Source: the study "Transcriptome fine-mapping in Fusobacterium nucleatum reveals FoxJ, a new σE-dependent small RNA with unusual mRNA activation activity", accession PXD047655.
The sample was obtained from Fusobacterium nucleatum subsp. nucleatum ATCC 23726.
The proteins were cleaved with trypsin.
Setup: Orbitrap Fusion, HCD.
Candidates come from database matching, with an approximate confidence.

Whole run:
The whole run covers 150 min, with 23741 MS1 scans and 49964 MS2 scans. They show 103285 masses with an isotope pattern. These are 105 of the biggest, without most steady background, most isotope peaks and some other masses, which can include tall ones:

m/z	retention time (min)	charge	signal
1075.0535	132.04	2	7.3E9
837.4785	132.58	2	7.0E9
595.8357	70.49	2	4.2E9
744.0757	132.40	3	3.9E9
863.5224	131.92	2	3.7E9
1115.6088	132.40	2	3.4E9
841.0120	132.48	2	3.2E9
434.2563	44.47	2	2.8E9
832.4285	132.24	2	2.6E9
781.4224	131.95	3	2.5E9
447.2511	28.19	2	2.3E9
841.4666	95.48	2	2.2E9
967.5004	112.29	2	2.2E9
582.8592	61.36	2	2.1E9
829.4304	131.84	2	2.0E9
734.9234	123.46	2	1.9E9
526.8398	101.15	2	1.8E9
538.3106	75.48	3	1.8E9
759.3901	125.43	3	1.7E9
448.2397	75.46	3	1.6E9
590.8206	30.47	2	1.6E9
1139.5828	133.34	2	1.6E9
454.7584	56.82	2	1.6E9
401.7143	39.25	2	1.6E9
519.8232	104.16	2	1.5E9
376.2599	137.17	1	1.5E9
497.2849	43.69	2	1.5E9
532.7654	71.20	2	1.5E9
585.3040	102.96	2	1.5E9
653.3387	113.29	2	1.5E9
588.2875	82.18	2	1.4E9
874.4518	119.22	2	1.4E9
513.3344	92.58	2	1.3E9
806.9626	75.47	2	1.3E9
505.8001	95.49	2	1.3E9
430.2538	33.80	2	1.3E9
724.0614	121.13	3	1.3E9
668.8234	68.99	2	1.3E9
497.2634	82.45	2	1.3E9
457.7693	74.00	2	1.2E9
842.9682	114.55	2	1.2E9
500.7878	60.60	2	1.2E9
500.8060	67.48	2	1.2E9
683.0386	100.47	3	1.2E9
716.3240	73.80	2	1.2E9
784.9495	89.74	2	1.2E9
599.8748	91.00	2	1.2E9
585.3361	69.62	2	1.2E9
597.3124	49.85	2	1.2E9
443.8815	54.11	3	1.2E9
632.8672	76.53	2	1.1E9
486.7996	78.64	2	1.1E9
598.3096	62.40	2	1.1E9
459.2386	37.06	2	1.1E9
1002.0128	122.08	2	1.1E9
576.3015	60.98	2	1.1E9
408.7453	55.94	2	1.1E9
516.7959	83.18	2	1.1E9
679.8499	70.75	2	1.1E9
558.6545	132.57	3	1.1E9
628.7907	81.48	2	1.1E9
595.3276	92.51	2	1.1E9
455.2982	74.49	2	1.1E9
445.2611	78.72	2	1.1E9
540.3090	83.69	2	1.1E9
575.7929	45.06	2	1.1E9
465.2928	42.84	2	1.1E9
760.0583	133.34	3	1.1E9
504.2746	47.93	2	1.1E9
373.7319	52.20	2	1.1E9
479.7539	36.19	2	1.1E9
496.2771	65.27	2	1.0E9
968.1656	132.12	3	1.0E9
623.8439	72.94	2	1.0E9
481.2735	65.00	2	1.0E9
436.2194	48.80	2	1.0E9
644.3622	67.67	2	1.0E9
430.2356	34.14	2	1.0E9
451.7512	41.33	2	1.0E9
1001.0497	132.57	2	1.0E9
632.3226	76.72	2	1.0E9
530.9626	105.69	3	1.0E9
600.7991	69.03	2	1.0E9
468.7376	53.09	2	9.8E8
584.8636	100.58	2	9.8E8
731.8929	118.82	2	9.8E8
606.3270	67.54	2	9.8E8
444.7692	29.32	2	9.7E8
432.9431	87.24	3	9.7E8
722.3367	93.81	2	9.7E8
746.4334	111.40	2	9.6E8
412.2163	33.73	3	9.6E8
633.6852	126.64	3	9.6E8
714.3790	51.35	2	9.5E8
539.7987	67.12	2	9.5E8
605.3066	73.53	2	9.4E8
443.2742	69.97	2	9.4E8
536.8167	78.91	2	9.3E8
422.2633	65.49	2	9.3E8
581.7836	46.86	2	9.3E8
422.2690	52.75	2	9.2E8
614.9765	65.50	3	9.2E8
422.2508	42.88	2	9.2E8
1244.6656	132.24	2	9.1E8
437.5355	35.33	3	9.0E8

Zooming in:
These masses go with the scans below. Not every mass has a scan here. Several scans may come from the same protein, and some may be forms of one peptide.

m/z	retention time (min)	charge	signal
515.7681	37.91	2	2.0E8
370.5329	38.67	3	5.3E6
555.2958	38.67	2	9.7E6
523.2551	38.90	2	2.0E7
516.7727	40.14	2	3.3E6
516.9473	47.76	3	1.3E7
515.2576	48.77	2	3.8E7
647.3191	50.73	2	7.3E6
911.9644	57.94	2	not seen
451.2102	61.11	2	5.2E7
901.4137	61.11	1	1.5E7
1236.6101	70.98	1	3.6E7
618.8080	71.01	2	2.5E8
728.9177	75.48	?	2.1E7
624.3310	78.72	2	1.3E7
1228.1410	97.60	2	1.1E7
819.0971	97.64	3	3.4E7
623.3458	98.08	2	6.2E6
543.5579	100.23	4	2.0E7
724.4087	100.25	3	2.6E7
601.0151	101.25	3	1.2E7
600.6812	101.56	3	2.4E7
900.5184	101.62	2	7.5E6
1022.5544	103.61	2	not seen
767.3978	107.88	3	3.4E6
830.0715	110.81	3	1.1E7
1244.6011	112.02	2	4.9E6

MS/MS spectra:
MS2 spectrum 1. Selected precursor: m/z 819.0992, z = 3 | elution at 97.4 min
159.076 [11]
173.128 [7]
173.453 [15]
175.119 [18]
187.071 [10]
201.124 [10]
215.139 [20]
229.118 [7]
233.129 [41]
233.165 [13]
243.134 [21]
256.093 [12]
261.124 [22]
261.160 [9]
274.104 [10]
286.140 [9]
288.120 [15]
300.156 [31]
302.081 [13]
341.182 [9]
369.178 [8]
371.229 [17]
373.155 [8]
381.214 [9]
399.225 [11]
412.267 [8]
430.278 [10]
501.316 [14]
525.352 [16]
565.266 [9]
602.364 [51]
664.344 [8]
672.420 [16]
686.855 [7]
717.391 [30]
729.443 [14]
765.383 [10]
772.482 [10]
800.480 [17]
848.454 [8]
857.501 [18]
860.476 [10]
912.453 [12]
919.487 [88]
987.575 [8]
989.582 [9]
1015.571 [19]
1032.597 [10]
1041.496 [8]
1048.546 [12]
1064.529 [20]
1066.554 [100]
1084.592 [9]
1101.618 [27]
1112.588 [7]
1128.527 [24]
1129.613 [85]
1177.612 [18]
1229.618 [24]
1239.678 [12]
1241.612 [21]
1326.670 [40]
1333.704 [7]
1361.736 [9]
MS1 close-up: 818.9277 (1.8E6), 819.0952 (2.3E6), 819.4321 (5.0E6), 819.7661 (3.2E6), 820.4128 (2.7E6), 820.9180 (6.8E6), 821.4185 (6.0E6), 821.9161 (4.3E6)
Likeliest peptide: GRVVIFGAGTGNPYFTTDTAAALR
Assignment confidence: 99%
Source protein: Uridylate kinase (pyrH, Q8R6G5)
Fragment ions:
- 159.076: int GT
- 175.119: y1
- 233.129: int PY-28
- 233.165: int IF-28
- 261.124: int PY
- 261.160: int IF
- 288.120: int DTA
- 412.267: b4
- 430.278: y4
- 501.316: y5
- 525.352: b5
- 602.364: y6
- 672.420: b6
- 686.855: b14-17^2+
- 717.391: y7
- 729.443: b7
- 772.482: a8
- 800.480: b8
- 857.501: b9
- 919.487: y9
- 987.575: a11
- 1015.571: b11
- 1048.546: y10-18
- 1066.554: y10
- 1101.618: a12
- 1112.588: b12-17
- 1129.613: b12
- 1229.618: y11
- 1326.670: y12

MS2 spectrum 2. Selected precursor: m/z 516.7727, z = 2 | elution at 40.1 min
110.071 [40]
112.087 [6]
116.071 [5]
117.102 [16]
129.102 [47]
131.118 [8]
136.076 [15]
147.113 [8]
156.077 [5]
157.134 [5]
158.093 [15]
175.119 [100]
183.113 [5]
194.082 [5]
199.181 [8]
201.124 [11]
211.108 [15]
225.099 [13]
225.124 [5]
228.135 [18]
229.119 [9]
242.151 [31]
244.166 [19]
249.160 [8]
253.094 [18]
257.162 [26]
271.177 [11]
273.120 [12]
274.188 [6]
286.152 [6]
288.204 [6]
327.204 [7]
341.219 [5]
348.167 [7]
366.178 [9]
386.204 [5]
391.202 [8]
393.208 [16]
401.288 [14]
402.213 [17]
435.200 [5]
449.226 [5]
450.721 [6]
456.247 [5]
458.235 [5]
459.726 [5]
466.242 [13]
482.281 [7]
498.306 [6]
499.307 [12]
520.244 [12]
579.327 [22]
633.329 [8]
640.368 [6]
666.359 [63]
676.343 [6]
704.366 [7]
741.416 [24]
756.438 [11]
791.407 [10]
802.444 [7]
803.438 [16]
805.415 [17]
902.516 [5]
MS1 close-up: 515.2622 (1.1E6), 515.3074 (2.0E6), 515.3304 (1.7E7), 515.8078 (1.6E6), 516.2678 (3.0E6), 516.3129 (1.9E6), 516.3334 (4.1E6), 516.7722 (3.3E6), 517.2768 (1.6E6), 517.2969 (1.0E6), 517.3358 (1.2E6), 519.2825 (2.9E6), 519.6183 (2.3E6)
Likeliest peptide: VQTAIEM(+15.99)PK
Assignment confidence: 90%
Source protein: Uridylate kinase (pyrH, Q8R6G5)
Fragment ions:
- 129.102: y1-18
- 147.113: y1
- 211.108: b2-17
- 228.135: b2
- 244.166: y2
- 327.204: y3-64
- 391.202: y3
- 456.247: y4-64
- 458.235: y8-18^2+
- 520.244: y4
- 633.329: y5
- 640.368: y6-64
- 704.366: y6
- 741.416: y7-64
- 805.415: y7
Likely interfering peptide: LDHSLYQR (2+), giving y1 175.119, b2 229.119, b3 366.178, y3 466.242, y4 579.327, y5 666.359

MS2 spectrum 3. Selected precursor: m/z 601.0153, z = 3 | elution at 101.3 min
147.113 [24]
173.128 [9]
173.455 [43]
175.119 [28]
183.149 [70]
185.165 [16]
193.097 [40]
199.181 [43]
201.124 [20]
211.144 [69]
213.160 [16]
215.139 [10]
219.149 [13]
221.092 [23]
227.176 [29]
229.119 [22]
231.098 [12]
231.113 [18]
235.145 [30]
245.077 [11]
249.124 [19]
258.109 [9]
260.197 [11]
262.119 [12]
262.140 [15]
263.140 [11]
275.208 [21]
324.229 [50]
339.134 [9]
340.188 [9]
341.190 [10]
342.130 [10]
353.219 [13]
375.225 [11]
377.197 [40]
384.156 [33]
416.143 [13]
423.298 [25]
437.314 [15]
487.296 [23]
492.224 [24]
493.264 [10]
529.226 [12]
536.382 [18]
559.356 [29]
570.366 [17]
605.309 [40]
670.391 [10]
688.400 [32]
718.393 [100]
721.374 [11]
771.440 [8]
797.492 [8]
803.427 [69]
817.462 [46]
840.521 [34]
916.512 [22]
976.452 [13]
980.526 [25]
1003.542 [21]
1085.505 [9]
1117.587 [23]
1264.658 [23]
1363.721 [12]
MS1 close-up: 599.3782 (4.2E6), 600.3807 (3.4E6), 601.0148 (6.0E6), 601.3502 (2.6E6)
Likeliest peptide: LPIIVFNSLDEGNLKK selected as M+1
Assignment confidence: 99%
Source protein: Uridylate kinase (pyrH, Q8R6G5)
Fragment ions:
- 147.113: y1
- 183.149: a2
- 211.144: b2
- 275.208: y2
- 324.229: b3
- 416.143: int DEGN
- 423.298: int PIIV
- 437.314: b4
- 536.382: b5
- 559.356: y5
- 570.366: int PIIVF
- 670.391: y6-18
- 688.400: y6
- 797.492: b7
- 803.427: y7
- 916.512: y8
- 1003.542: y9
- 1117.587: y10
- 1264.658: y11
- 1363.721: y12

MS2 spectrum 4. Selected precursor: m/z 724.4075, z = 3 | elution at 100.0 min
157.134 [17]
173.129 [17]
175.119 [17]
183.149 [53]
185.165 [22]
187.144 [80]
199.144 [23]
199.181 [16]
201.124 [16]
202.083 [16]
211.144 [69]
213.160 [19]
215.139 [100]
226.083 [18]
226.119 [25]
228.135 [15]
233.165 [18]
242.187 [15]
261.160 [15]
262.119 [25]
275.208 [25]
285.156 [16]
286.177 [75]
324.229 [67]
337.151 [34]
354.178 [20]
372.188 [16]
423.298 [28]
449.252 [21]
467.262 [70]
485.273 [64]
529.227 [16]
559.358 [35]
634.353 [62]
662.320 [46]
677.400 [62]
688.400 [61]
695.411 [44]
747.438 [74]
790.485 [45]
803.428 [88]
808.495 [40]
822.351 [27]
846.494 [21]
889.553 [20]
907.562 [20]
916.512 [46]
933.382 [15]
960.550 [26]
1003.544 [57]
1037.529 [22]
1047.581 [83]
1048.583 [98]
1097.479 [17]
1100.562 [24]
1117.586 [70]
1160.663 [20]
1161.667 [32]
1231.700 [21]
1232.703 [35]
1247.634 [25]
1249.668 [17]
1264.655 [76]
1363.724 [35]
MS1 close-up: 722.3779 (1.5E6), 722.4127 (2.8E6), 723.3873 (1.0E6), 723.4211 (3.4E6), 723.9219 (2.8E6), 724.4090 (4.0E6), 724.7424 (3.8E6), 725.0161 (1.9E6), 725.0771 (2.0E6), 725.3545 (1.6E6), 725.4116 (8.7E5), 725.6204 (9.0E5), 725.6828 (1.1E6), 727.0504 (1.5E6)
Likeliest peptide: ENKLPIIVFNSLDEGNLKK
Assignment confidence: 99%
Source protein: Uridylate kinase (pyrH, Q8R6G5)
Fragment ions:
- 226.083: b2-18
- 275.208: y2
- 285.156: int GNL
- 324.229: int LPI
- 354.178: b3-18
- 372.188: b3
- 423.298: int PIIV
- 467.262: b4-18
- 485.273: b4
- 559.358: y5
- 677.400: b6-18
- 688.400: y6
- 695.411: b6
- 790.485: b7-18
- 803.428: y7
- 808.495: b7
- 889.553: b8-18
- 907.562: b8
- 916.512: y8
- 1003.544: y9
- 1100.562: y10-17
- 1117.586: y10
- 1247.634: y11-17
- 1264.655: y11
- 1363.724: y12

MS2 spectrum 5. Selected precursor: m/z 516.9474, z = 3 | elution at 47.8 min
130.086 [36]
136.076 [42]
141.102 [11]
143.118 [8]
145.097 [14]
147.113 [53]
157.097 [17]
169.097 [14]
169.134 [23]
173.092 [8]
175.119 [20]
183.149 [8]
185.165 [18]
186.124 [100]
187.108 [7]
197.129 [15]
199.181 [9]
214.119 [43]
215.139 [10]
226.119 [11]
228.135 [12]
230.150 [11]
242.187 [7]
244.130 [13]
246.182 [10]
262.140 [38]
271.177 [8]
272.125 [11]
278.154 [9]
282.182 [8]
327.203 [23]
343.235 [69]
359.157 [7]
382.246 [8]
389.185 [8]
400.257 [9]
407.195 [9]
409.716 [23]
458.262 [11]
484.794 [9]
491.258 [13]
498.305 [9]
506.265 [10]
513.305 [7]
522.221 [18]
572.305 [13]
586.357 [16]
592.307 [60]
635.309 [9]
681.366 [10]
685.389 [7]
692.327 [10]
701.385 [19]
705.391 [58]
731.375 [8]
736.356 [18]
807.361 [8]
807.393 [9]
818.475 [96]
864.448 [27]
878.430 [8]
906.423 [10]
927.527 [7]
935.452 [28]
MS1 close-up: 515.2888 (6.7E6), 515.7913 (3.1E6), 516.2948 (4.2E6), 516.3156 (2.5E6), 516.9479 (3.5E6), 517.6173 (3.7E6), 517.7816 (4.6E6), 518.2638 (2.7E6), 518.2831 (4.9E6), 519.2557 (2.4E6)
Likeliest peptide: ATKVDGIYDKDPVK
Assignment confidence: 99%
Source protein: Uridylate kinase (pyrH, Q8R6G5)
Fragment ions:
- 130.086: y1-17
- 136.076: Y immonium
- 145.097: a2
- 147.113: y1
- 173.092: b2
- 246.182: y2
- 272.125: int VDG
- 343.235: y3
- 359.157: int DKD
- 382.246: b4-18
- 400.257: b4
- 407.195: int YDK
- 458.262: y4
- 522.221: int YDKD
- 572.305: b6
- 586.357: y5
- 685.389: b7
- 701.385: y6
- 864.448: y7

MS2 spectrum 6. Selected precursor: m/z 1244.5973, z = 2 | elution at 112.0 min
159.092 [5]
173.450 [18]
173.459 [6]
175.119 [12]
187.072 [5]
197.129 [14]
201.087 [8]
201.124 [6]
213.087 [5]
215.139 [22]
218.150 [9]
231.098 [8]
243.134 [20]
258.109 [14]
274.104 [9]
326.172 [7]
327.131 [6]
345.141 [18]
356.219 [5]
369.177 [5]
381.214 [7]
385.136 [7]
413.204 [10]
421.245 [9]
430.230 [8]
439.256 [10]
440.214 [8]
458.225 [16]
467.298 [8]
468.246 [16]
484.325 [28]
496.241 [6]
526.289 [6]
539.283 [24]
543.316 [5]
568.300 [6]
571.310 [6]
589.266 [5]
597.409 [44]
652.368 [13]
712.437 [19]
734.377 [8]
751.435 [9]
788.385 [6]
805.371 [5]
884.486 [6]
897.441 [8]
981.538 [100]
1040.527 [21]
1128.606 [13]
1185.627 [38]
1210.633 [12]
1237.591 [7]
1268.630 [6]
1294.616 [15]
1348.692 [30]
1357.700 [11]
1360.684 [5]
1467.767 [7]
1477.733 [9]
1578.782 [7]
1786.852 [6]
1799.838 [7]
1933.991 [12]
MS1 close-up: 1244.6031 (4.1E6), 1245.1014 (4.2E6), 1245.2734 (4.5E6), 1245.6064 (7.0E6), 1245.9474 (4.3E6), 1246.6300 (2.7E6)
Likeliest peptide: LSGEALMGDQEFGISSDVIASYAK
Assignment confidence: 99%
Source protein: Uridylate kinase (pyrH, Q8R6G5)
Fragment ions:
- 201.124: b2
- 218.150: y2
- 258.109: int GEA
- 274.104: int SGE
- 345.141: int SGEA
- 369.177: b4-18
- 381.214: y3
- 430.230: a5
- 440.214: b5-18
- 458.225: b5
- 468.246: y4
- 539.283: y5
- 543.316: a6
- 571.310: b6
- 652.368: y6
- 751.435: y7
- 1040.527: y10
- 1210.633: y12
- 1357.700: y13
- 1786.852: y17

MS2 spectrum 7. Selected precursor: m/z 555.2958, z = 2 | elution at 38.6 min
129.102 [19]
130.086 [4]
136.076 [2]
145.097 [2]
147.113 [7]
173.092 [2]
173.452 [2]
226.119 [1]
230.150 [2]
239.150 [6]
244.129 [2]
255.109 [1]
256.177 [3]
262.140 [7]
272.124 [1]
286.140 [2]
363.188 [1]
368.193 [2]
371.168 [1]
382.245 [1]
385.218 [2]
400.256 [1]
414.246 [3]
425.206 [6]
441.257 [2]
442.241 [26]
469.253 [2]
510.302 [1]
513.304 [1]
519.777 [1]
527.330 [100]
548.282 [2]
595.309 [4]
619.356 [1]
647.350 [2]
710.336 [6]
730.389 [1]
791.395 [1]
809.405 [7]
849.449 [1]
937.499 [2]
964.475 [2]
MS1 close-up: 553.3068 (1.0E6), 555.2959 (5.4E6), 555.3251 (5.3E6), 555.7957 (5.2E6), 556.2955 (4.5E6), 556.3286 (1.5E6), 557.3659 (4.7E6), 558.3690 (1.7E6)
Relative to scan 5, this peptide measures about 439.24 Da lighter. Shared peaks include that scan's b2, b4 and y1. Moved by the same mass: scan 5's y6 to 262.140 (y2 here), y7 to 425.206 (y3 here).
Likeliest peptide: ATKVDGIYDK
Assignment confidence: 99%
Source protein: Uridylate kinase (pyrH, Q8R6G5)
Fragment ions:
- 129.102: y1-18
- 130.086: y1-17
- 136.076: Y immonium
- 145.097: a2
- 147.113: y1
- 173.092: b2
- 244.129: y2-18
- 262.140: y2
- 272.124: int VDG
- 286.140: int DGI
- 382.245: b4-18
- 400.256: b4
- 425.206: y3
- 469.253: y8^2+
- 519.777: y9^2+
- 595.309: y5
- 710.336: y6
- 791.395: y7-18
- 809.405: y7
- 937.499: y8
Likely interfering peptide: DRIYVTTDK (2+), giving y3 363.188, b3 385.218, b4 548.282, b5 647.350, b7 849.449, b8 964.475

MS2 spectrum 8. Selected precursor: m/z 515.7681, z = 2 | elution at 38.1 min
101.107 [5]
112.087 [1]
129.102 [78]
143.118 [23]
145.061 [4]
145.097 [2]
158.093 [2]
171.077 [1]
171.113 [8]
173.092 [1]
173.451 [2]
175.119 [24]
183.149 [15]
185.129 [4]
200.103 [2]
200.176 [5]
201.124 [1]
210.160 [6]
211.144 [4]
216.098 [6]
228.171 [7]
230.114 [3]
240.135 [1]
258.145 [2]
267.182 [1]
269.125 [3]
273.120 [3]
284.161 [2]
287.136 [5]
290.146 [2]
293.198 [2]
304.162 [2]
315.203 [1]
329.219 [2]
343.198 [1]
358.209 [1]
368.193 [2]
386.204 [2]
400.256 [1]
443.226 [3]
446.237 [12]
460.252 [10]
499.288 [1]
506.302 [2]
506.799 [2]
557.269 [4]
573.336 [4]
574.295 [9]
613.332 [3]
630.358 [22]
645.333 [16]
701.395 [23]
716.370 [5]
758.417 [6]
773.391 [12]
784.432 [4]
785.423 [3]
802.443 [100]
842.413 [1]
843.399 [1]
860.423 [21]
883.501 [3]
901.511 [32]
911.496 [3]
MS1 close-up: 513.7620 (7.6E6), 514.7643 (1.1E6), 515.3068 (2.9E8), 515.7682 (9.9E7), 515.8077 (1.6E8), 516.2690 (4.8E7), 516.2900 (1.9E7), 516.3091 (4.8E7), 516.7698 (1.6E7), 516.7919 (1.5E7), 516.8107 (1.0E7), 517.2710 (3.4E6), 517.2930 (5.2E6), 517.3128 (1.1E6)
Likeliest peptide: GLSGAAQGVDR
Assignment confidence: 50%
Runners-up: GISGAAQGVDR (50%)
Mass alone cannot separate the I and L versions.
Source protein: Uridylate kinase (pyrH, Q8R6G5)
Fragment ions for the first candidate:
- 112.087: R-17 immonium
- 143.118: a2
- 158.093: y1-17
- 171.113: b2
- 175.119: y1
- 200.103: int GAA
- 216.098: int SGA
- 240.135: b3-18
- 258.145: b3
- 273.120: y2-17
- 287.136: int SGAA
- 290.146: y2
- 358.209: a5
- 368.193: b5-18
- 386.204: b5
- 446.237: y4
- 557.269: y5-17
- 574.295: y5
- 645.333: y6
- 716.370: y7
- 773.391: y8
- 842.413: y9-18
- 843.399: y9-17
- 860.423: y9
Likely interfering peptide: KVTAGIGVER (2+), giving b2 228.171, y2 304.162, b3 329.219, b4 400.256, y4 460.252, y5 573.336, y6 630.358, y7 701.395, y8 802.443, y9 901.511

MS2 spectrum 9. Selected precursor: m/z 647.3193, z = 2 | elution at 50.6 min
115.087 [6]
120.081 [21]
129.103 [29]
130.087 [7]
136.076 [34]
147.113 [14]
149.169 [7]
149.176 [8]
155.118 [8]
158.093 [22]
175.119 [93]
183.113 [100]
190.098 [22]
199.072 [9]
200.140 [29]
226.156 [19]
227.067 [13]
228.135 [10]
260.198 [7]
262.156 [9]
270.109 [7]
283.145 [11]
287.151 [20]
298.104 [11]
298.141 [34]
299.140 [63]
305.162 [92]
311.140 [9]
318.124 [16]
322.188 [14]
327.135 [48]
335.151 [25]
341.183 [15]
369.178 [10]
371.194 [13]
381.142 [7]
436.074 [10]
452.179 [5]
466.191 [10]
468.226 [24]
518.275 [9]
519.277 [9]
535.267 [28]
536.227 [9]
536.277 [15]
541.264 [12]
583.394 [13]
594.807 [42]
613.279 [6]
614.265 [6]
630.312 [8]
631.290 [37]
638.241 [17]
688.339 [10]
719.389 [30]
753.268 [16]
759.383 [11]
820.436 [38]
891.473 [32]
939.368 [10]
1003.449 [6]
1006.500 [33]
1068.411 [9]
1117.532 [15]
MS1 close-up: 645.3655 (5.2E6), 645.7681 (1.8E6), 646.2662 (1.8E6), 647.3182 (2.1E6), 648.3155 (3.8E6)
Likeliest peptide: (+57.02)-VMDATAISLC(+57.02)R
Assignment confidence: 75%
Source protein: Uridylate kinase (pyrH, Q8R6G5), if the peptide is right
Fragment ions:
- 129.103: a1
- 158.093: y1-17
- 175.119: y1
- 318.124: y2-17
- 335.151: y2
- 535.267: y4
- 719.389: y6
- 820.436: y7
- 891.473: y8
- 1006.500: y9

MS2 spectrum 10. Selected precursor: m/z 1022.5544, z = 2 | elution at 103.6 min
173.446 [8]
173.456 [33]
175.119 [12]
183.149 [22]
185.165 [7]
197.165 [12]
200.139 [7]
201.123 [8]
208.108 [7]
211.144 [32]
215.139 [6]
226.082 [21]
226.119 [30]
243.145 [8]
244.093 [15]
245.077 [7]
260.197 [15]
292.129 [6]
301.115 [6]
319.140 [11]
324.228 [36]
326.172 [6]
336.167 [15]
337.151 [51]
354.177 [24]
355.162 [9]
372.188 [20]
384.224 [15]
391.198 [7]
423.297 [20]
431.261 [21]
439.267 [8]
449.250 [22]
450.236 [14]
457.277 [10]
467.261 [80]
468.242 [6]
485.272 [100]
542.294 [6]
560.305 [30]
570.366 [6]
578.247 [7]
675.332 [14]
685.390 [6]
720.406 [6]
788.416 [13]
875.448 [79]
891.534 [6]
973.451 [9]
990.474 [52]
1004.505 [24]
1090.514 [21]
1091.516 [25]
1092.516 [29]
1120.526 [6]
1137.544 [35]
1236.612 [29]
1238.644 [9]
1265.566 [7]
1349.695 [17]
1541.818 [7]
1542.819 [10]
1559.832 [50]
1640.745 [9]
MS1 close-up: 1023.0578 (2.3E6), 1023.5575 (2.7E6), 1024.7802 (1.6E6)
Relative to scan 4, this peptide measures about 127.11 Da lighter. Shared peaks include that scan's b3 and b4. Shifted by that mass: scan 4's y10 to 990.474 (y9 here), y11 to 1137.544 (y10 here), y12 to 1236.612 (y11 here).
Likeliest peptide: ENKLPIIVFN(+0.98)SLDEGNLK
Assignment confidence: 99%
Source protein: Uridylate kinase (pyrH, Q8R6G5)
Fragment ions:
- 183.149: int LP-28
- 201.123: int SL
- 211.144: int LP
- 226.082: b2-18
- 243.145: int NK
- 244.093: b2
- 245.077: int DE
- 260.197: y2
- 301.115: int EGN
- 324.228: int LPI
- 354.177: b3-18
- 355.162: b3-17
- 372.188: b3
- 423.297: int PIIV
- 431.261: y4
- 457.277: a4
- 467.261: b4-18
- 468.242: b4-17
- 485.272: b4
- 542.294: y5-18
- 560.305: y5
- 570.366: int PIIVF
- 675.332: y6
- 685.390: b12^2+
- 788.416: y7
- 875.448: y8
- 973.451: y9-17
- 990.474: y9
- 1120.526: y10-17
- 1137.544: y10
- 1236.612: y11
- 1349.695: y12
- 1541.818: y14-18
- 1542.819: y14-17
- 1559.832: y14

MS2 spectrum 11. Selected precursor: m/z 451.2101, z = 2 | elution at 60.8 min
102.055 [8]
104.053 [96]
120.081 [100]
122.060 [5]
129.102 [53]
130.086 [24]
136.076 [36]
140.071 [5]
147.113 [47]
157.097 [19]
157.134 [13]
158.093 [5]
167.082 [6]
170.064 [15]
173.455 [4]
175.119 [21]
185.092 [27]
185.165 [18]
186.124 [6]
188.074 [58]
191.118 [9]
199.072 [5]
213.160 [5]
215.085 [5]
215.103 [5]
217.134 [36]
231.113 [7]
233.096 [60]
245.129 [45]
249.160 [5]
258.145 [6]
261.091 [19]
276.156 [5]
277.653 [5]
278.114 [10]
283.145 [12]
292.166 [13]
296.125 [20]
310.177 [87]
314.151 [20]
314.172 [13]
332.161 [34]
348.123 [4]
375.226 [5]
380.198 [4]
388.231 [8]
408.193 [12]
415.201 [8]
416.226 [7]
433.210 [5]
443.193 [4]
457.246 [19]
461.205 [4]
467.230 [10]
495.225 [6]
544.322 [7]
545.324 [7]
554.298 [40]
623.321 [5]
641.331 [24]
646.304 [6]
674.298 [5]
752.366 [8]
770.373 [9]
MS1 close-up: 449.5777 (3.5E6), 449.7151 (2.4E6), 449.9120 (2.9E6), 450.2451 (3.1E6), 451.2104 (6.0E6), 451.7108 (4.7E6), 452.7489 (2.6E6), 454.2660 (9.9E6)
Likeliest peptide: MESPFYK
Assignment confidence: 99%
Source protein: Uridylate kinase (pyrH, Q8R6G5)
Fragment ions:
- 102.055: E immonium
- 104.053: M immonium
- 120.081: F immonium
- 129.102: y1-18
- 130.086: y1-17
- 136.076: Y immonium
- 147.113: y1
- 157.097: int SP-28
- 167.082: int SP-18
- 185.092: int SP
- 217.134: int PF-28
- 233.096: a2
- 245.129: int PF
- 261.091: b2
- 277.653: y4^2+
- 292.166: y2-18
- 310.177: y2
- 314.151: int SPF-18
- 332.161: int SPF
- 348.123: b3
- 408.193: int PFY
- 457.246: y3
- 461.205: int ESPF
- 495.225: int SPFY
- 554.298: y4
- 623.321: y5-18
- 641.331: y5
- 752.366: y6-18
- 770.373: y6

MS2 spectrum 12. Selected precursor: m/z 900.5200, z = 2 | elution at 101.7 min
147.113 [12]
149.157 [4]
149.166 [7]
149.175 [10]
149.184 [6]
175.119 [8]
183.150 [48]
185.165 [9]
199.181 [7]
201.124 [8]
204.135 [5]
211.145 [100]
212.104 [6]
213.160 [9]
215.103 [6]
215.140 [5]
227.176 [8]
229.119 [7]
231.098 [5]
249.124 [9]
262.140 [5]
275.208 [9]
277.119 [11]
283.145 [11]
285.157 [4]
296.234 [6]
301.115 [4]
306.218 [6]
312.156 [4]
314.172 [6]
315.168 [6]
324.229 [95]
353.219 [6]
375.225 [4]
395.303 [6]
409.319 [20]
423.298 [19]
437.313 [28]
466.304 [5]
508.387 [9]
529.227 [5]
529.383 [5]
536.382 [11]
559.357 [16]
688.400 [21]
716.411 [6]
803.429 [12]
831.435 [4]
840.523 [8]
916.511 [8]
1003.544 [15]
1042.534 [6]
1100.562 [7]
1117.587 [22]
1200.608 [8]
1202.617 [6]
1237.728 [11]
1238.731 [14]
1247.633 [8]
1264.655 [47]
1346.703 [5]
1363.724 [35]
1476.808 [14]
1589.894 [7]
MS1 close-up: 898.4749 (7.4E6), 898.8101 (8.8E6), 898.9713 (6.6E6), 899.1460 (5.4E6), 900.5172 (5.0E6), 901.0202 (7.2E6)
Against scan 4, this peptide measures about 371.18 Da lighter. Recurring here: that scan's y5, y6, y7, y8, y9, y10, y11 and y12. Moved by the same mass: scan 4's b6 to 324.229 (b3 here), b7 to 437.313 (b4 here), b8 to 536.382 (b5 here).
Likeliest peptide: LPIIVFNSLDEGNLKK
Assignment confidence: 99%
Source protein: Uridylate kinase (pyrH, Q8R6G5)
Fragment ions:
- 147.113: y1
- 183.150: a2
- 185.165: int IV-28
- 199.181: int II-28
- 201.124: int SL
- 211.145: b2
- 213.160: int IV
- 227.176: int II
- 229.119: int LD
- 275.208: y2
- 285.157: int GNL
- 296.234: a3
- 301.115: int EGN
- 306.218: b3-18
- 315.168: int NSL
- 324.229: b3
- 409.319: a4
- 423.298: int PIIV
- 437.313: b4
- 508.387: a5
- 536.382: b5
- 559.357: y5
- 688.400: y6
- 803.429: y7
- 916.511: y8
- 1003.544: y9
- 1100.562: y10-17
- 1117.587: y10
- 1247.633: y11-17
- 1264.655: y11
- 1346.703: y12-17
- 1363.724: y12
- 1476.808: y13
- 1589.894: y14

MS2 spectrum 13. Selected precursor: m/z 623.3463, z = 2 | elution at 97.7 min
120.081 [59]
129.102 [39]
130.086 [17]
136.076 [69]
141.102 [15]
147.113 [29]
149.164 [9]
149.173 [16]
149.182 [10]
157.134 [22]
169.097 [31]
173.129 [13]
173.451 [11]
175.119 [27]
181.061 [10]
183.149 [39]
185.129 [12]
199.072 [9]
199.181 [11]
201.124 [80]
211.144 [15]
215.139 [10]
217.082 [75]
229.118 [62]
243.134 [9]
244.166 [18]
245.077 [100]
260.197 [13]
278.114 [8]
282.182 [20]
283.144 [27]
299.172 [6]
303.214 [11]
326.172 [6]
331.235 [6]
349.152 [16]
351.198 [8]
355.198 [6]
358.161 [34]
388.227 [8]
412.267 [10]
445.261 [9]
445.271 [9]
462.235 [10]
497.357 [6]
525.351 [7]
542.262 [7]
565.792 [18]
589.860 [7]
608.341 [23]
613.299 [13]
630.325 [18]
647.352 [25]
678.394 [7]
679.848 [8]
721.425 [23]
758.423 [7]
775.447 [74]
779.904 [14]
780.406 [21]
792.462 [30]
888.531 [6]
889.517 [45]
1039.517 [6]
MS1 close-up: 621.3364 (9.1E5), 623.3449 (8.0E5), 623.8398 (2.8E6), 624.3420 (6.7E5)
Likeliest peptide: DLEIPLFDRK
Assignment confidence: 99%
Source protein: LysR substrate binding domain protein (HMPREF0397_1041, D5RCV6)
Fragment ions:
- 120.081: F immonium
- 129.102: y1-18
- 130.086: y1-17
- 147.113: y1
- 201.124: a2
- 229.118: b2
- 303.214: y2
- 358.161: b3
- 388.227: y6^2+
- 678.394: y5
- 758.423: y6-17
- 775.447: y6
- 888.531: y7
Likely interfering peptide: DELPAIYNALK (2+), giving b2 245.077, y2 260.197, y3 331.235, y5 608.341, y6 721.425, y7 792.462, y8 889.517

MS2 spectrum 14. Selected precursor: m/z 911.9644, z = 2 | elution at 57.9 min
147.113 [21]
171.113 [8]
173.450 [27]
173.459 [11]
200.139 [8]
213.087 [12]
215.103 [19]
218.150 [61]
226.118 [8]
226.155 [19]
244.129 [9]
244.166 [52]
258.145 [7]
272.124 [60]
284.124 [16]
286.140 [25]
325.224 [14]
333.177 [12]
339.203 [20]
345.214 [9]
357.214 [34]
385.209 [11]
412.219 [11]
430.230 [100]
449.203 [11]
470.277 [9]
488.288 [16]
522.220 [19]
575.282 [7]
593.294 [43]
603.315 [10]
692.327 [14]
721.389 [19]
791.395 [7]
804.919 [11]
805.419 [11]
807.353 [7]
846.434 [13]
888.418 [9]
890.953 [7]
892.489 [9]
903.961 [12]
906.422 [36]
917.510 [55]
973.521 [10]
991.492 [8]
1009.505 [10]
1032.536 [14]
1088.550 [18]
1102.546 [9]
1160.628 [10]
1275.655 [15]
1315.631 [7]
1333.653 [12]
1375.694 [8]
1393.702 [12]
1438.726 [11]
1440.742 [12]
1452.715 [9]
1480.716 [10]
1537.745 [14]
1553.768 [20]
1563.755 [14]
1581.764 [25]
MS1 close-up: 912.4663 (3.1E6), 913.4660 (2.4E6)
Likeliest peptide: VDGIYDKDPVKYPDAK
Assignment confidence: 99%
Source protein: Uridylate kinase (pyrH, Q8R6G5)
Fragment ions:
- 147.113: y1
- 171.113: int GI
- 200.139: y2-18
- 213.087: int DP
- 215.103: b2
- 218.150: y2
- 244.129: a3
- 272.124: b3
- 284.124: int PDA
- 286.140: int DGI
- 325.224: int PVK
- 333.177: y3
- 357.214: a4
- 385.209: b4
- 412.219: y4-18
- 430.230: y4
- 449.203: int DGIY
- 488.288: int PVKY
- 522.220: int YDKD
- 575.282: y5-18
- 593.294: y5
- 721.389: y6
- 791.395: b7
- 804.919: y14^2+
- 805.419: y14^2+ iso1
- 888.418: b8-18
- 906.422: b8
- 917.510: y8
- 1032.536: y9
- 1102.546: b10
- 1160.628: y10
- 1275.655: y11
- 1375.694: b12-18
- 1393.702: b12
- 1438.726: y12

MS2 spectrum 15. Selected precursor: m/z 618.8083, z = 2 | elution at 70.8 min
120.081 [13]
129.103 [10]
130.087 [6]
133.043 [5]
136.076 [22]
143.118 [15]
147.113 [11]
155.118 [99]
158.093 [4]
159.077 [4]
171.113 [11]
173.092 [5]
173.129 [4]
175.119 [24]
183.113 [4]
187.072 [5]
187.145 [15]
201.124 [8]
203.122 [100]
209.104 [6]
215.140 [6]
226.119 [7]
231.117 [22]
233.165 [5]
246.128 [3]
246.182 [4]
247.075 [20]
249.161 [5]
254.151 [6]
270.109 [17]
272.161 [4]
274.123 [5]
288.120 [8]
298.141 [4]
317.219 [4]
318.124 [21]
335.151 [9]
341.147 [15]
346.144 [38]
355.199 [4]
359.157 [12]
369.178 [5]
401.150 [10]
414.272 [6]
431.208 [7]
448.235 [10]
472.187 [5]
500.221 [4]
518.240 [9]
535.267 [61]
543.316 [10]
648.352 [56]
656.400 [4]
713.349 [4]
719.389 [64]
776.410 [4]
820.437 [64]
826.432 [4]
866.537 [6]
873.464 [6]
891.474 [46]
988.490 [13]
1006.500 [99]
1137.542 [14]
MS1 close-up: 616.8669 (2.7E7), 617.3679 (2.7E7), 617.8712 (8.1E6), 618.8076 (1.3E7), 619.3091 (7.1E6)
Likeliest peptide: VMDATAISLC(+57.02)R
Assignment confidence: 99%
Source protein: Uridylate kinase (pyrH, Q8R6G5)
Fragment ions:
- 133.043: C(cam) immonium
- 158.093: y1-17
- 159.077: int DA-28
- 173.092: int AT
- 173.129: int IS-28
- 175.119: y1
- 183.113: int IS-18
- 187.072: int DA
- 201.124: int IS
- 203.122: a2
- 231.117: b2
- 246.128: int LC(+57.02)-28
- 247.075: int MD
- 254.151: int AIS-18
- 270.109: int DAT-18
- 272.161: int AIS
- 274.123: int LC(+57.02)
- 288.120: int DAT
- 318.124: y2-17
- 335.151: y2
- 346.144: b3
- 359.157: int DATA
- 431.208: y3-17
- 448.235: y3
- 500.221: b5-18
- 518.240: y4-17
- 535.267: y4
- 648.352: y5
- 719.389: y6
- 820.437: y7
- 873.464: y8-18
- 891.474: y8
- 988.490: y9-18
- 1006.500: y9
- 1137.542: y10

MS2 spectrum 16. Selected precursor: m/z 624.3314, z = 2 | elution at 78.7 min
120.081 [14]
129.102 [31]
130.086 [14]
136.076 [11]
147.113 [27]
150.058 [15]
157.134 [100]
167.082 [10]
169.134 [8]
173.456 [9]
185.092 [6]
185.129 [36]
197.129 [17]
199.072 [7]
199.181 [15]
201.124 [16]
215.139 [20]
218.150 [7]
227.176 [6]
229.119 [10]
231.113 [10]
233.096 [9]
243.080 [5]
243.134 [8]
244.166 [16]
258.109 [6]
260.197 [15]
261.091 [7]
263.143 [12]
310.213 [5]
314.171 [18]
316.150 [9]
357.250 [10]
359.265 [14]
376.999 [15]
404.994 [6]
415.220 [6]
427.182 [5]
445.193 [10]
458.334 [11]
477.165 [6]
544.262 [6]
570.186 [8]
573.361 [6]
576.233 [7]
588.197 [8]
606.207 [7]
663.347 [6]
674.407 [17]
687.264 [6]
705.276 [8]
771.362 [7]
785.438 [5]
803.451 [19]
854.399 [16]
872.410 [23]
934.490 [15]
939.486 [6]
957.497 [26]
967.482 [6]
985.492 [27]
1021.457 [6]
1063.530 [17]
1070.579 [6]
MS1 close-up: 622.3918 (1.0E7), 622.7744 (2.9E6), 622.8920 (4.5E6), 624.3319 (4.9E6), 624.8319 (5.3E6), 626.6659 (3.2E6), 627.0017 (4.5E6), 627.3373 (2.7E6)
Likeliest peptide: AIEMETDVVIK
Assignment confidence: 99%
Source protein: Uridylate kinase (pyrH, Q8R6G5)
Fragment ions:
- 129.102: y1-18
- 130.086: y1-17
- 147.113: y1
- 157.134: a2
- 185.129: b2
- 260.197: y2
- 314.171: b3
- 316.150: int TDV
- 359.265: y3
- 415.220: int TDVV
- 445.193: int ETDV
- 458.334: y4
- 477.165: int METD
- 573.361: y5
- 674.407: y6
- 785.438: y7-18
- 803.451: y7
- 934.490: y8
- 1063.530: y9

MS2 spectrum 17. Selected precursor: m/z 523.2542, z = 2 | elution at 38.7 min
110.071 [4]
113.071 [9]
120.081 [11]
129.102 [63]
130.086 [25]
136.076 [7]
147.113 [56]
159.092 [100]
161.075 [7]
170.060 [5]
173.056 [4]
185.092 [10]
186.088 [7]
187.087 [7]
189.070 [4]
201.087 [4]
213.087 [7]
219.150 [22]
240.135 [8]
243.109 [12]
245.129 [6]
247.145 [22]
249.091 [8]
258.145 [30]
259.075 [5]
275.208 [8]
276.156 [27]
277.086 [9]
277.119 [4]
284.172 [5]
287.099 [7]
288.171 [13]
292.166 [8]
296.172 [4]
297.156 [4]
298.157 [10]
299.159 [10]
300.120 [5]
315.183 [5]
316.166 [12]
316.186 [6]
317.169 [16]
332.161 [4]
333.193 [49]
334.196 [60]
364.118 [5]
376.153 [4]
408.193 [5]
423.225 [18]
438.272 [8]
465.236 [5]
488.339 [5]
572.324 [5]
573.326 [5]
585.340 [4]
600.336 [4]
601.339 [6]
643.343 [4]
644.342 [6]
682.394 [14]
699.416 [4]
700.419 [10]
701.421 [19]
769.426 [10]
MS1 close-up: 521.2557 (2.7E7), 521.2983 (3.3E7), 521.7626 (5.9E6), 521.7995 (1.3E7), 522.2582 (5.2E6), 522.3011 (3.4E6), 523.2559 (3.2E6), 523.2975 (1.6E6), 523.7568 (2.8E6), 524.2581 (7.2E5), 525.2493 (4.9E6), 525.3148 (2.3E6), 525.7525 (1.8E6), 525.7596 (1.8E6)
Likeliest peptide: M(+15.99)ESPFYKK
Assignment confidence: 99%
Source protein: Uridylate kinase (pyrH, Q8R6G5)
Fragment ions:
- 120.081: F immonium
- 129.102: y1-18
- 130.086: y1-17
- 136.076: Y immonium
- 147.113: y1
- 213.087: b2-64
- 249.091: a2
- 259.075: b2-18
- 275.208: y2
- 277.086: b2
- 300.120: b3-64
- 332.161: int SPF
- 364.118: b3
- 408.193: int PFY
- 438.272: y3
- 585.340: y4
- 682.394: y5
- 769.426: y6

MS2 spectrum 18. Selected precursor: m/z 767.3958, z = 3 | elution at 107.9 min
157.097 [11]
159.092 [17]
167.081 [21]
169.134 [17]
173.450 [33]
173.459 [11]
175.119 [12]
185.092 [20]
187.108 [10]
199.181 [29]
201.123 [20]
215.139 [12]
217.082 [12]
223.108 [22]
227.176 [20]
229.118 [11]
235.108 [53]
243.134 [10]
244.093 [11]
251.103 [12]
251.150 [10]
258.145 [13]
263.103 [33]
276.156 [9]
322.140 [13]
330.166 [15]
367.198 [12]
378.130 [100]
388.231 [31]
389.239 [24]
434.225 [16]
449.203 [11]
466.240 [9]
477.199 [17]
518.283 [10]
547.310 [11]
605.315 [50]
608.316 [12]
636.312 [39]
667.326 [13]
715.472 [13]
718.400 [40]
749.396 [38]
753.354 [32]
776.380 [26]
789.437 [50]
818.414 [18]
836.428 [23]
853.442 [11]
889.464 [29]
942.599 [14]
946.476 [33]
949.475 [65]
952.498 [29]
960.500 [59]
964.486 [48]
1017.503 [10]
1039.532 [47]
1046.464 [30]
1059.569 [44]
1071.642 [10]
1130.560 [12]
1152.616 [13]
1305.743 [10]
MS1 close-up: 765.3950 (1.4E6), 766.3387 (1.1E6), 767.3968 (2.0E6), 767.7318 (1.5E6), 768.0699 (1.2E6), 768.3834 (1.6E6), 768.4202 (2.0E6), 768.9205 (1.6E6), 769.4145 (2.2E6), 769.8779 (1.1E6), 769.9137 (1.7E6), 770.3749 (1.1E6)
Likeliest peptide: AANELHISQPSLSYAISELEK
Assignment confidence: 99%
Source protein: LysR substrate binding domain protein (HMPREF0397_1041, D5RCV6)
Fragment ions:
- 258.145: y2-18
- 276.156: y2
- 322.140: int SYA
- 330.166: int ISE
- 389.239: y3
- 466.240: int HISQ
- 518.283: y4
- 605.315: y5
- 608.316: a6
- 636.312: b6
- 718.400: y6
- 749.396: b7
- 789.437: y7
- 818.414: b8-18
- 836.428: b8
- 946.476: b9-18
- 952.498: y8
- 964.486: b9
- 1039.532: y9
- 1130.560: b11-18
- 1152.616: y10
Likely interfering peptide: DFDVVAINDLTDAK (2+), giving b2 263.103, b3 378.130, y4 434.225, b4 477.199, y5 547.310, y7 776.380, y8 889.464, y9 960.500, y10 1059.569

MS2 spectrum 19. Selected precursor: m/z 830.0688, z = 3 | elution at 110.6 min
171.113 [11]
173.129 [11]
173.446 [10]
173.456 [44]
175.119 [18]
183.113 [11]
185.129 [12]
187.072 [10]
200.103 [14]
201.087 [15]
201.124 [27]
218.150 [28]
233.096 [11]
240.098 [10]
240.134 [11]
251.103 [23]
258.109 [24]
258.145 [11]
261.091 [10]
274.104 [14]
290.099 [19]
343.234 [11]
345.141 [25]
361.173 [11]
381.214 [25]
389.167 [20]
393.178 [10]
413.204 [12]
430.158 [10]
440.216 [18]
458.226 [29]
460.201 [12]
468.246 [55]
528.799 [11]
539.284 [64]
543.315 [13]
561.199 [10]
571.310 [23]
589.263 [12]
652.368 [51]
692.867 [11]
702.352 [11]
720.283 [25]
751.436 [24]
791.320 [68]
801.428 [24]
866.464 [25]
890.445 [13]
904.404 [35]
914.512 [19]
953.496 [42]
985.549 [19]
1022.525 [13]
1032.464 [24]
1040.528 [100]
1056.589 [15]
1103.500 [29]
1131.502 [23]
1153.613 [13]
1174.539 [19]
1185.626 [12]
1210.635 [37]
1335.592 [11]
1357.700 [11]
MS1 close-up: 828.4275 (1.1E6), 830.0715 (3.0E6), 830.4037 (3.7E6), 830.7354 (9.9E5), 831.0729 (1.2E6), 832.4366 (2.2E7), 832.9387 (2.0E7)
Same neutral mass as scan 6, in a different charge state. Recurring here: that scan's y3, y4, y5, y6, y7, y10, y12 and y13.
Likeliest peptide: LSGEALMGDQEFGISSDVIASYAK
Assignment confidence: 99%
Source protein: Uridylate kinase (pyrH, Q8R6G5)
Fragment ions:
- 171.113: int GI
- 173.129: a2
- 183.113: b2-18
- 185.129: int AL
- 187.072: int GE
- 201.087: int EA
- 201.124: b2
- 218.150: y2
- 240.098: int QE-18
- 240.134: b3-18
- 251.103: int SY
- 258.109: int QE
- 258.145: b3
- 274.104: int SGE
- 290.099: int SSD
- 345.141: int SGEA
- 381.214: y3
- 389.167: int SSDV
- 393.178: int ASYA
- 430.158: int GDQE
- 440.216: b5-18
- 458.226: b5
- 468.246: y4
- 539.284: y5
- 543.315: a6
- 571.310: b6
- 652.368: y6
- 702.352: b7
- 751.436: y7
- 866.464: y8
- 953.496: y9
- 1022.525: y10-18
- 1040.528: y10
- 1103.500: a11
- 1131.502: b11
- 1153.613: y11
- 1210.635: y12
- 1335.592: b13
- 1357.700: y13

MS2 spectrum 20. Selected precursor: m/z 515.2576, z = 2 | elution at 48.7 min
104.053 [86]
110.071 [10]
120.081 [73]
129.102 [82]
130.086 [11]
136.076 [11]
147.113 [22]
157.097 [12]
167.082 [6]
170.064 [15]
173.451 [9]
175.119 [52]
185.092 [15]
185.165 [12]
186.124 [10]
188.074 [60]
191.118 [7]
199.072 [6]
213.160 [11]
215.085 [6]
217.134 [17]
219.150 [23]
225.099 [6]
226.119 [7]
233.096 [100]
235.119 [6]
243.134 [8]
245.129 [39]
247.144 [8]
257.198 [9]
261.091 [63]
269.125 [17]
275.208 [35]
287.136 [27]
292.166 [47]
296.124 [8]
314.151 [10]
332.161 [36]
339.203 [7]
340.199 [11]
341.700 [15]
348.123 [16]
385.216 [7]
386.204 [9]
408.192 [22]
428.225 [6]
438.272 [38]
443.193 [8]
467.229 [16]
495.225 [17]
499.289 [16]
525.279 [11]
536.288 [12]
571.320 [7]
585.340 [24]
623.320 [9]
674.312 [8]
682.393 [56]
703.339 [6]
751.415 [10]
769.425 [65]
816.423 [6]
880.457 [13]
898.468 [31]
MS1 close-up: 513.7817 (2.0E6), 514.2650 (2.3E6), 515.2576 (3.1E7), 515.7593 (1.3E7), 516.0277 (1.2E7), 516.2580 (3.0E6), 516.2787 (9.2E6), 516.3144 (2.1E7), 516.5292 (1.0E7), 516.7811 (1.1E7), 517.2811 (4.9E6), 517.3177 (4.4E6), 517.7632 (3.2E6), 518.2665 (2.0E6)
Compared with scan 17, this peptide measures about 15.99 Da lighter. Recurring here: that scan's y1, y2, y3, y4, y5 and y6. Shifted by that mass: that scan's b2 to 261.091, b3 to 348.123.
Likeliest peptide: MESPFYKK
Assignment confidence: 99%
Source protein: Uridylate kinase (pyrH, Q8R6G5)
Fragment ions:
- 104.053: M immonium
- 120.081: F immonium
- 129.102: y1-18
- 130.086: y1-17
- 136.076: Y immonium
- 147.113: y1
- 157.097: int SP-28
- 167.082: int SP-18
- 185.092: int SP
- 217.134: int PF-28
- 233.096: a2
- 245.129: int PF
- 257.198: y2-18
- 261.091: b2
- 275.208: y2
- 292.166: int YK
- 314.151: int SPF-18
- 332.161: int SPF
- 341.700: y5^2+
- 348.123: b3
- 385.216: y6^2+
- 408.192: int PFY
- 438.272: y3
- 495.225: int SPFY
- 536.288: int PFYK
- 585.340: y4
- 682.393: y5
- 751.415: y6-18
- 769.425: y6
- 880.457: y7-18
- 898.468: y7

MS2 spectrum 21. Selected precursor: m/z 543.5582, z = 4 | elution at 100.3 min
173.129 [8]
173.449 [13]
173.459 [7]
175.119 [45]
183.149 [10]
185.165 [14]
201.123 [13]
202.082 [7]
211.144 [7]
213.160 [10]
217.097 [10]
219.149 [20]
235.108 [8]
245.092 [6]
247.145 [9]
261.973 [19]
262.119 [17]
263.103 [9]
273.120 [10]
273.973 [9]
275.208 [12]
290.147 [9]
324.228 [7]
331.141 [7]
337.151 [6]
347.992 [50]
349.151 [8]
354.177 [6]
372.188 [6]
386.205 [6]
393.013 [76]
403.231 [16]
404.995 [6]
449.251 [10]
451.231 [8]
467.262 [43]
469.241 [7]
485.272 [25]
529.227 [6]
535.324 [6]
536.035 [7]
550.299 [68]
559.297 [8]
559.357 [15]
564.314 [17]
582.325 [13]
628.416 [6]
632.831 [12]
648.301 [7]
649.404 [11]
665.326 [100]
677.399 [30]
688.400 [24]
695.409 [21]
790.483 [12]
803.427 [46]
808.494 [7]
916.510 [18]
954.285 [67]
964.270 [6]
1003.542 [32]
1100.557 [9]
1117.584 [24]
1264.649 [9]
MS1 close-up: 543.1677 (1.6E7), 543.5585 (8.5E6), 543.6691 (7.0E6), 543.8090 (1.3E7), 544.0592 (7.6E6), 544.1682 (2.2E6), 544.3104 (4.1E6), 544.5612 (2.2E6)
The same neutral mass as scan 4, at another charge and at about the same time. Shared peaks include that scan's y2, y5, y6, y7, y8, y9, y10 and y11.
Likeliest peptide: ENKLPIIVFNSLDEGNLKK
Assignment confidence: 99%
Source protein: Uridylate kinase (pyrH, Q8R6G5)
Fragment ions:
- 275.208: y2
- 324.228: int LPI
- 331.141: int FNS-18
- 349.151: int FNS
- 354.177: b3-18
- 372.188: b3
- 467.262: b4-18
- 485.272: b4
- 559.297: y10^2+
- 559.357: y5
- 564.314: b5-18
- 582.325: b5
- 632.831: y11^2+
- 677.399: b6-18
- 688.400: y6
- 695.409: b6
- 790.483: b7-18
- 803.427: y7
- 808.494: b7
- 916.510: y8
- 1003.542: y9
- 1100.557: y10-17
- 1117.584: y10
- 1264.649: y11

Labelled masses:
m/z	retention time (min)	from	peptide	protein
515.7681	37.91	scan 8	GLSGAAQGVDR (I or L uncertain)	pyrH
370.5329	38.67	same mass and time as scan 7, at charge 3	ATKVDGIYDK	pyrH
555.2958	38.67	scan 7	ATKVDGIYDK	pyrH
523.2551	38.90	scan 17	M(+15.99)ESPFYKK	pyrH
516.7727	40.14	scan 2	VQTAIEM(+15.99)PK	pyrH
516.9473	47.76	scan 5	ATKVDGIYDKDPVK	pyrH
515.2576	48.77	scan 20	MESPFYKK	pyrH
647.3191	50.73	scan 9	(+57.02)-VMDATAISLC(+57.02)R (uncertain)	pyrH, if the peptide is right
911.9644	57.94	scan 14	VDGIYDKDPVKYPDAK	pyrH
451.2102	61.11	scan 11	MESPFYK	pyrH
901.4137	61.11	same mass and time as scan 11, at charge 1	MESPFYK	pyrH
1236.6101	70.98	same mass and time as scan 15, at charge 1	VMDATAISLC(+57.02)R	pyrH
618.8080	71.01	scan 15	VMDATAISLC(+57.02)R	pyrH
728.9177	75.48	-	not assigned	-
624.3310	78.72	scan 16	AIEMETDVVIK	pyrH
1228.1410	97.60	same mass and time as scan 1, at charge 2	GRVVIFGAGTGNPYFTTDTAAALR	pyrH
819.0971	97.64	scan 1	GRVVIFGAGTGNPYFTTDTAAALR	pyrH
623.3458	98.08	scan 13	DLEIPLFDRK	LysR substrate binding domain protein (D5RCV6)
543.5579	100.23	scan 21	ENKLPIIVFNSLDEGNLKK	pyrH
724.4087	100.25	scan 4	ENKLPIIVFNSLDEGNLKK	pyrH
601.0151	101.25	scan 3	LPIIVFNSLDEGNLKK selected as M+1	pyrH
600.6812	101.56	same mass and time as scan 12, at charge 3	LPIIVFNSLDEGNLKK	pyrH
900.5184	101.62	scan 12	LPIIVFNSLDEGNLKK	pyrH
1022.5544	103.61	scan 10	ENKLPIIVFN(+0.98)SLDEGNLK	pyrH
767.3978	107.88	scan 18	AANELHISQPSLSYAISELEK	LysR substrate binding domain protein (D5RCV6)
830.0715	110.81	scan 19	LSGEALMGDQEFGISSDVIASYAK	pyrH
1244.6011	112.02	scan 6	LSGEALMGDQEFGISSDVIASYAK	pyrH

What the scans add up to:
- Scans 1, 2, 3, 4, 5, 6, 7, 8, 10, 11, 12, 14, 15, 16, 17, 19, 20 and 21: 14 peptides of Uridylate kinase (pyrH, Q8R6G5). These scans cover residues 1-8, 13-36, 60-70, 101-109, 126-179 and 196-225 of its 239 residues. Scan 9 may belong here too.
- Scans 13 and 18: 2 peptides of LysR substrate binding domain protein (HMPREF0397_1041, D5RCV6). These scans cover residues 21-51 of its 295 residues.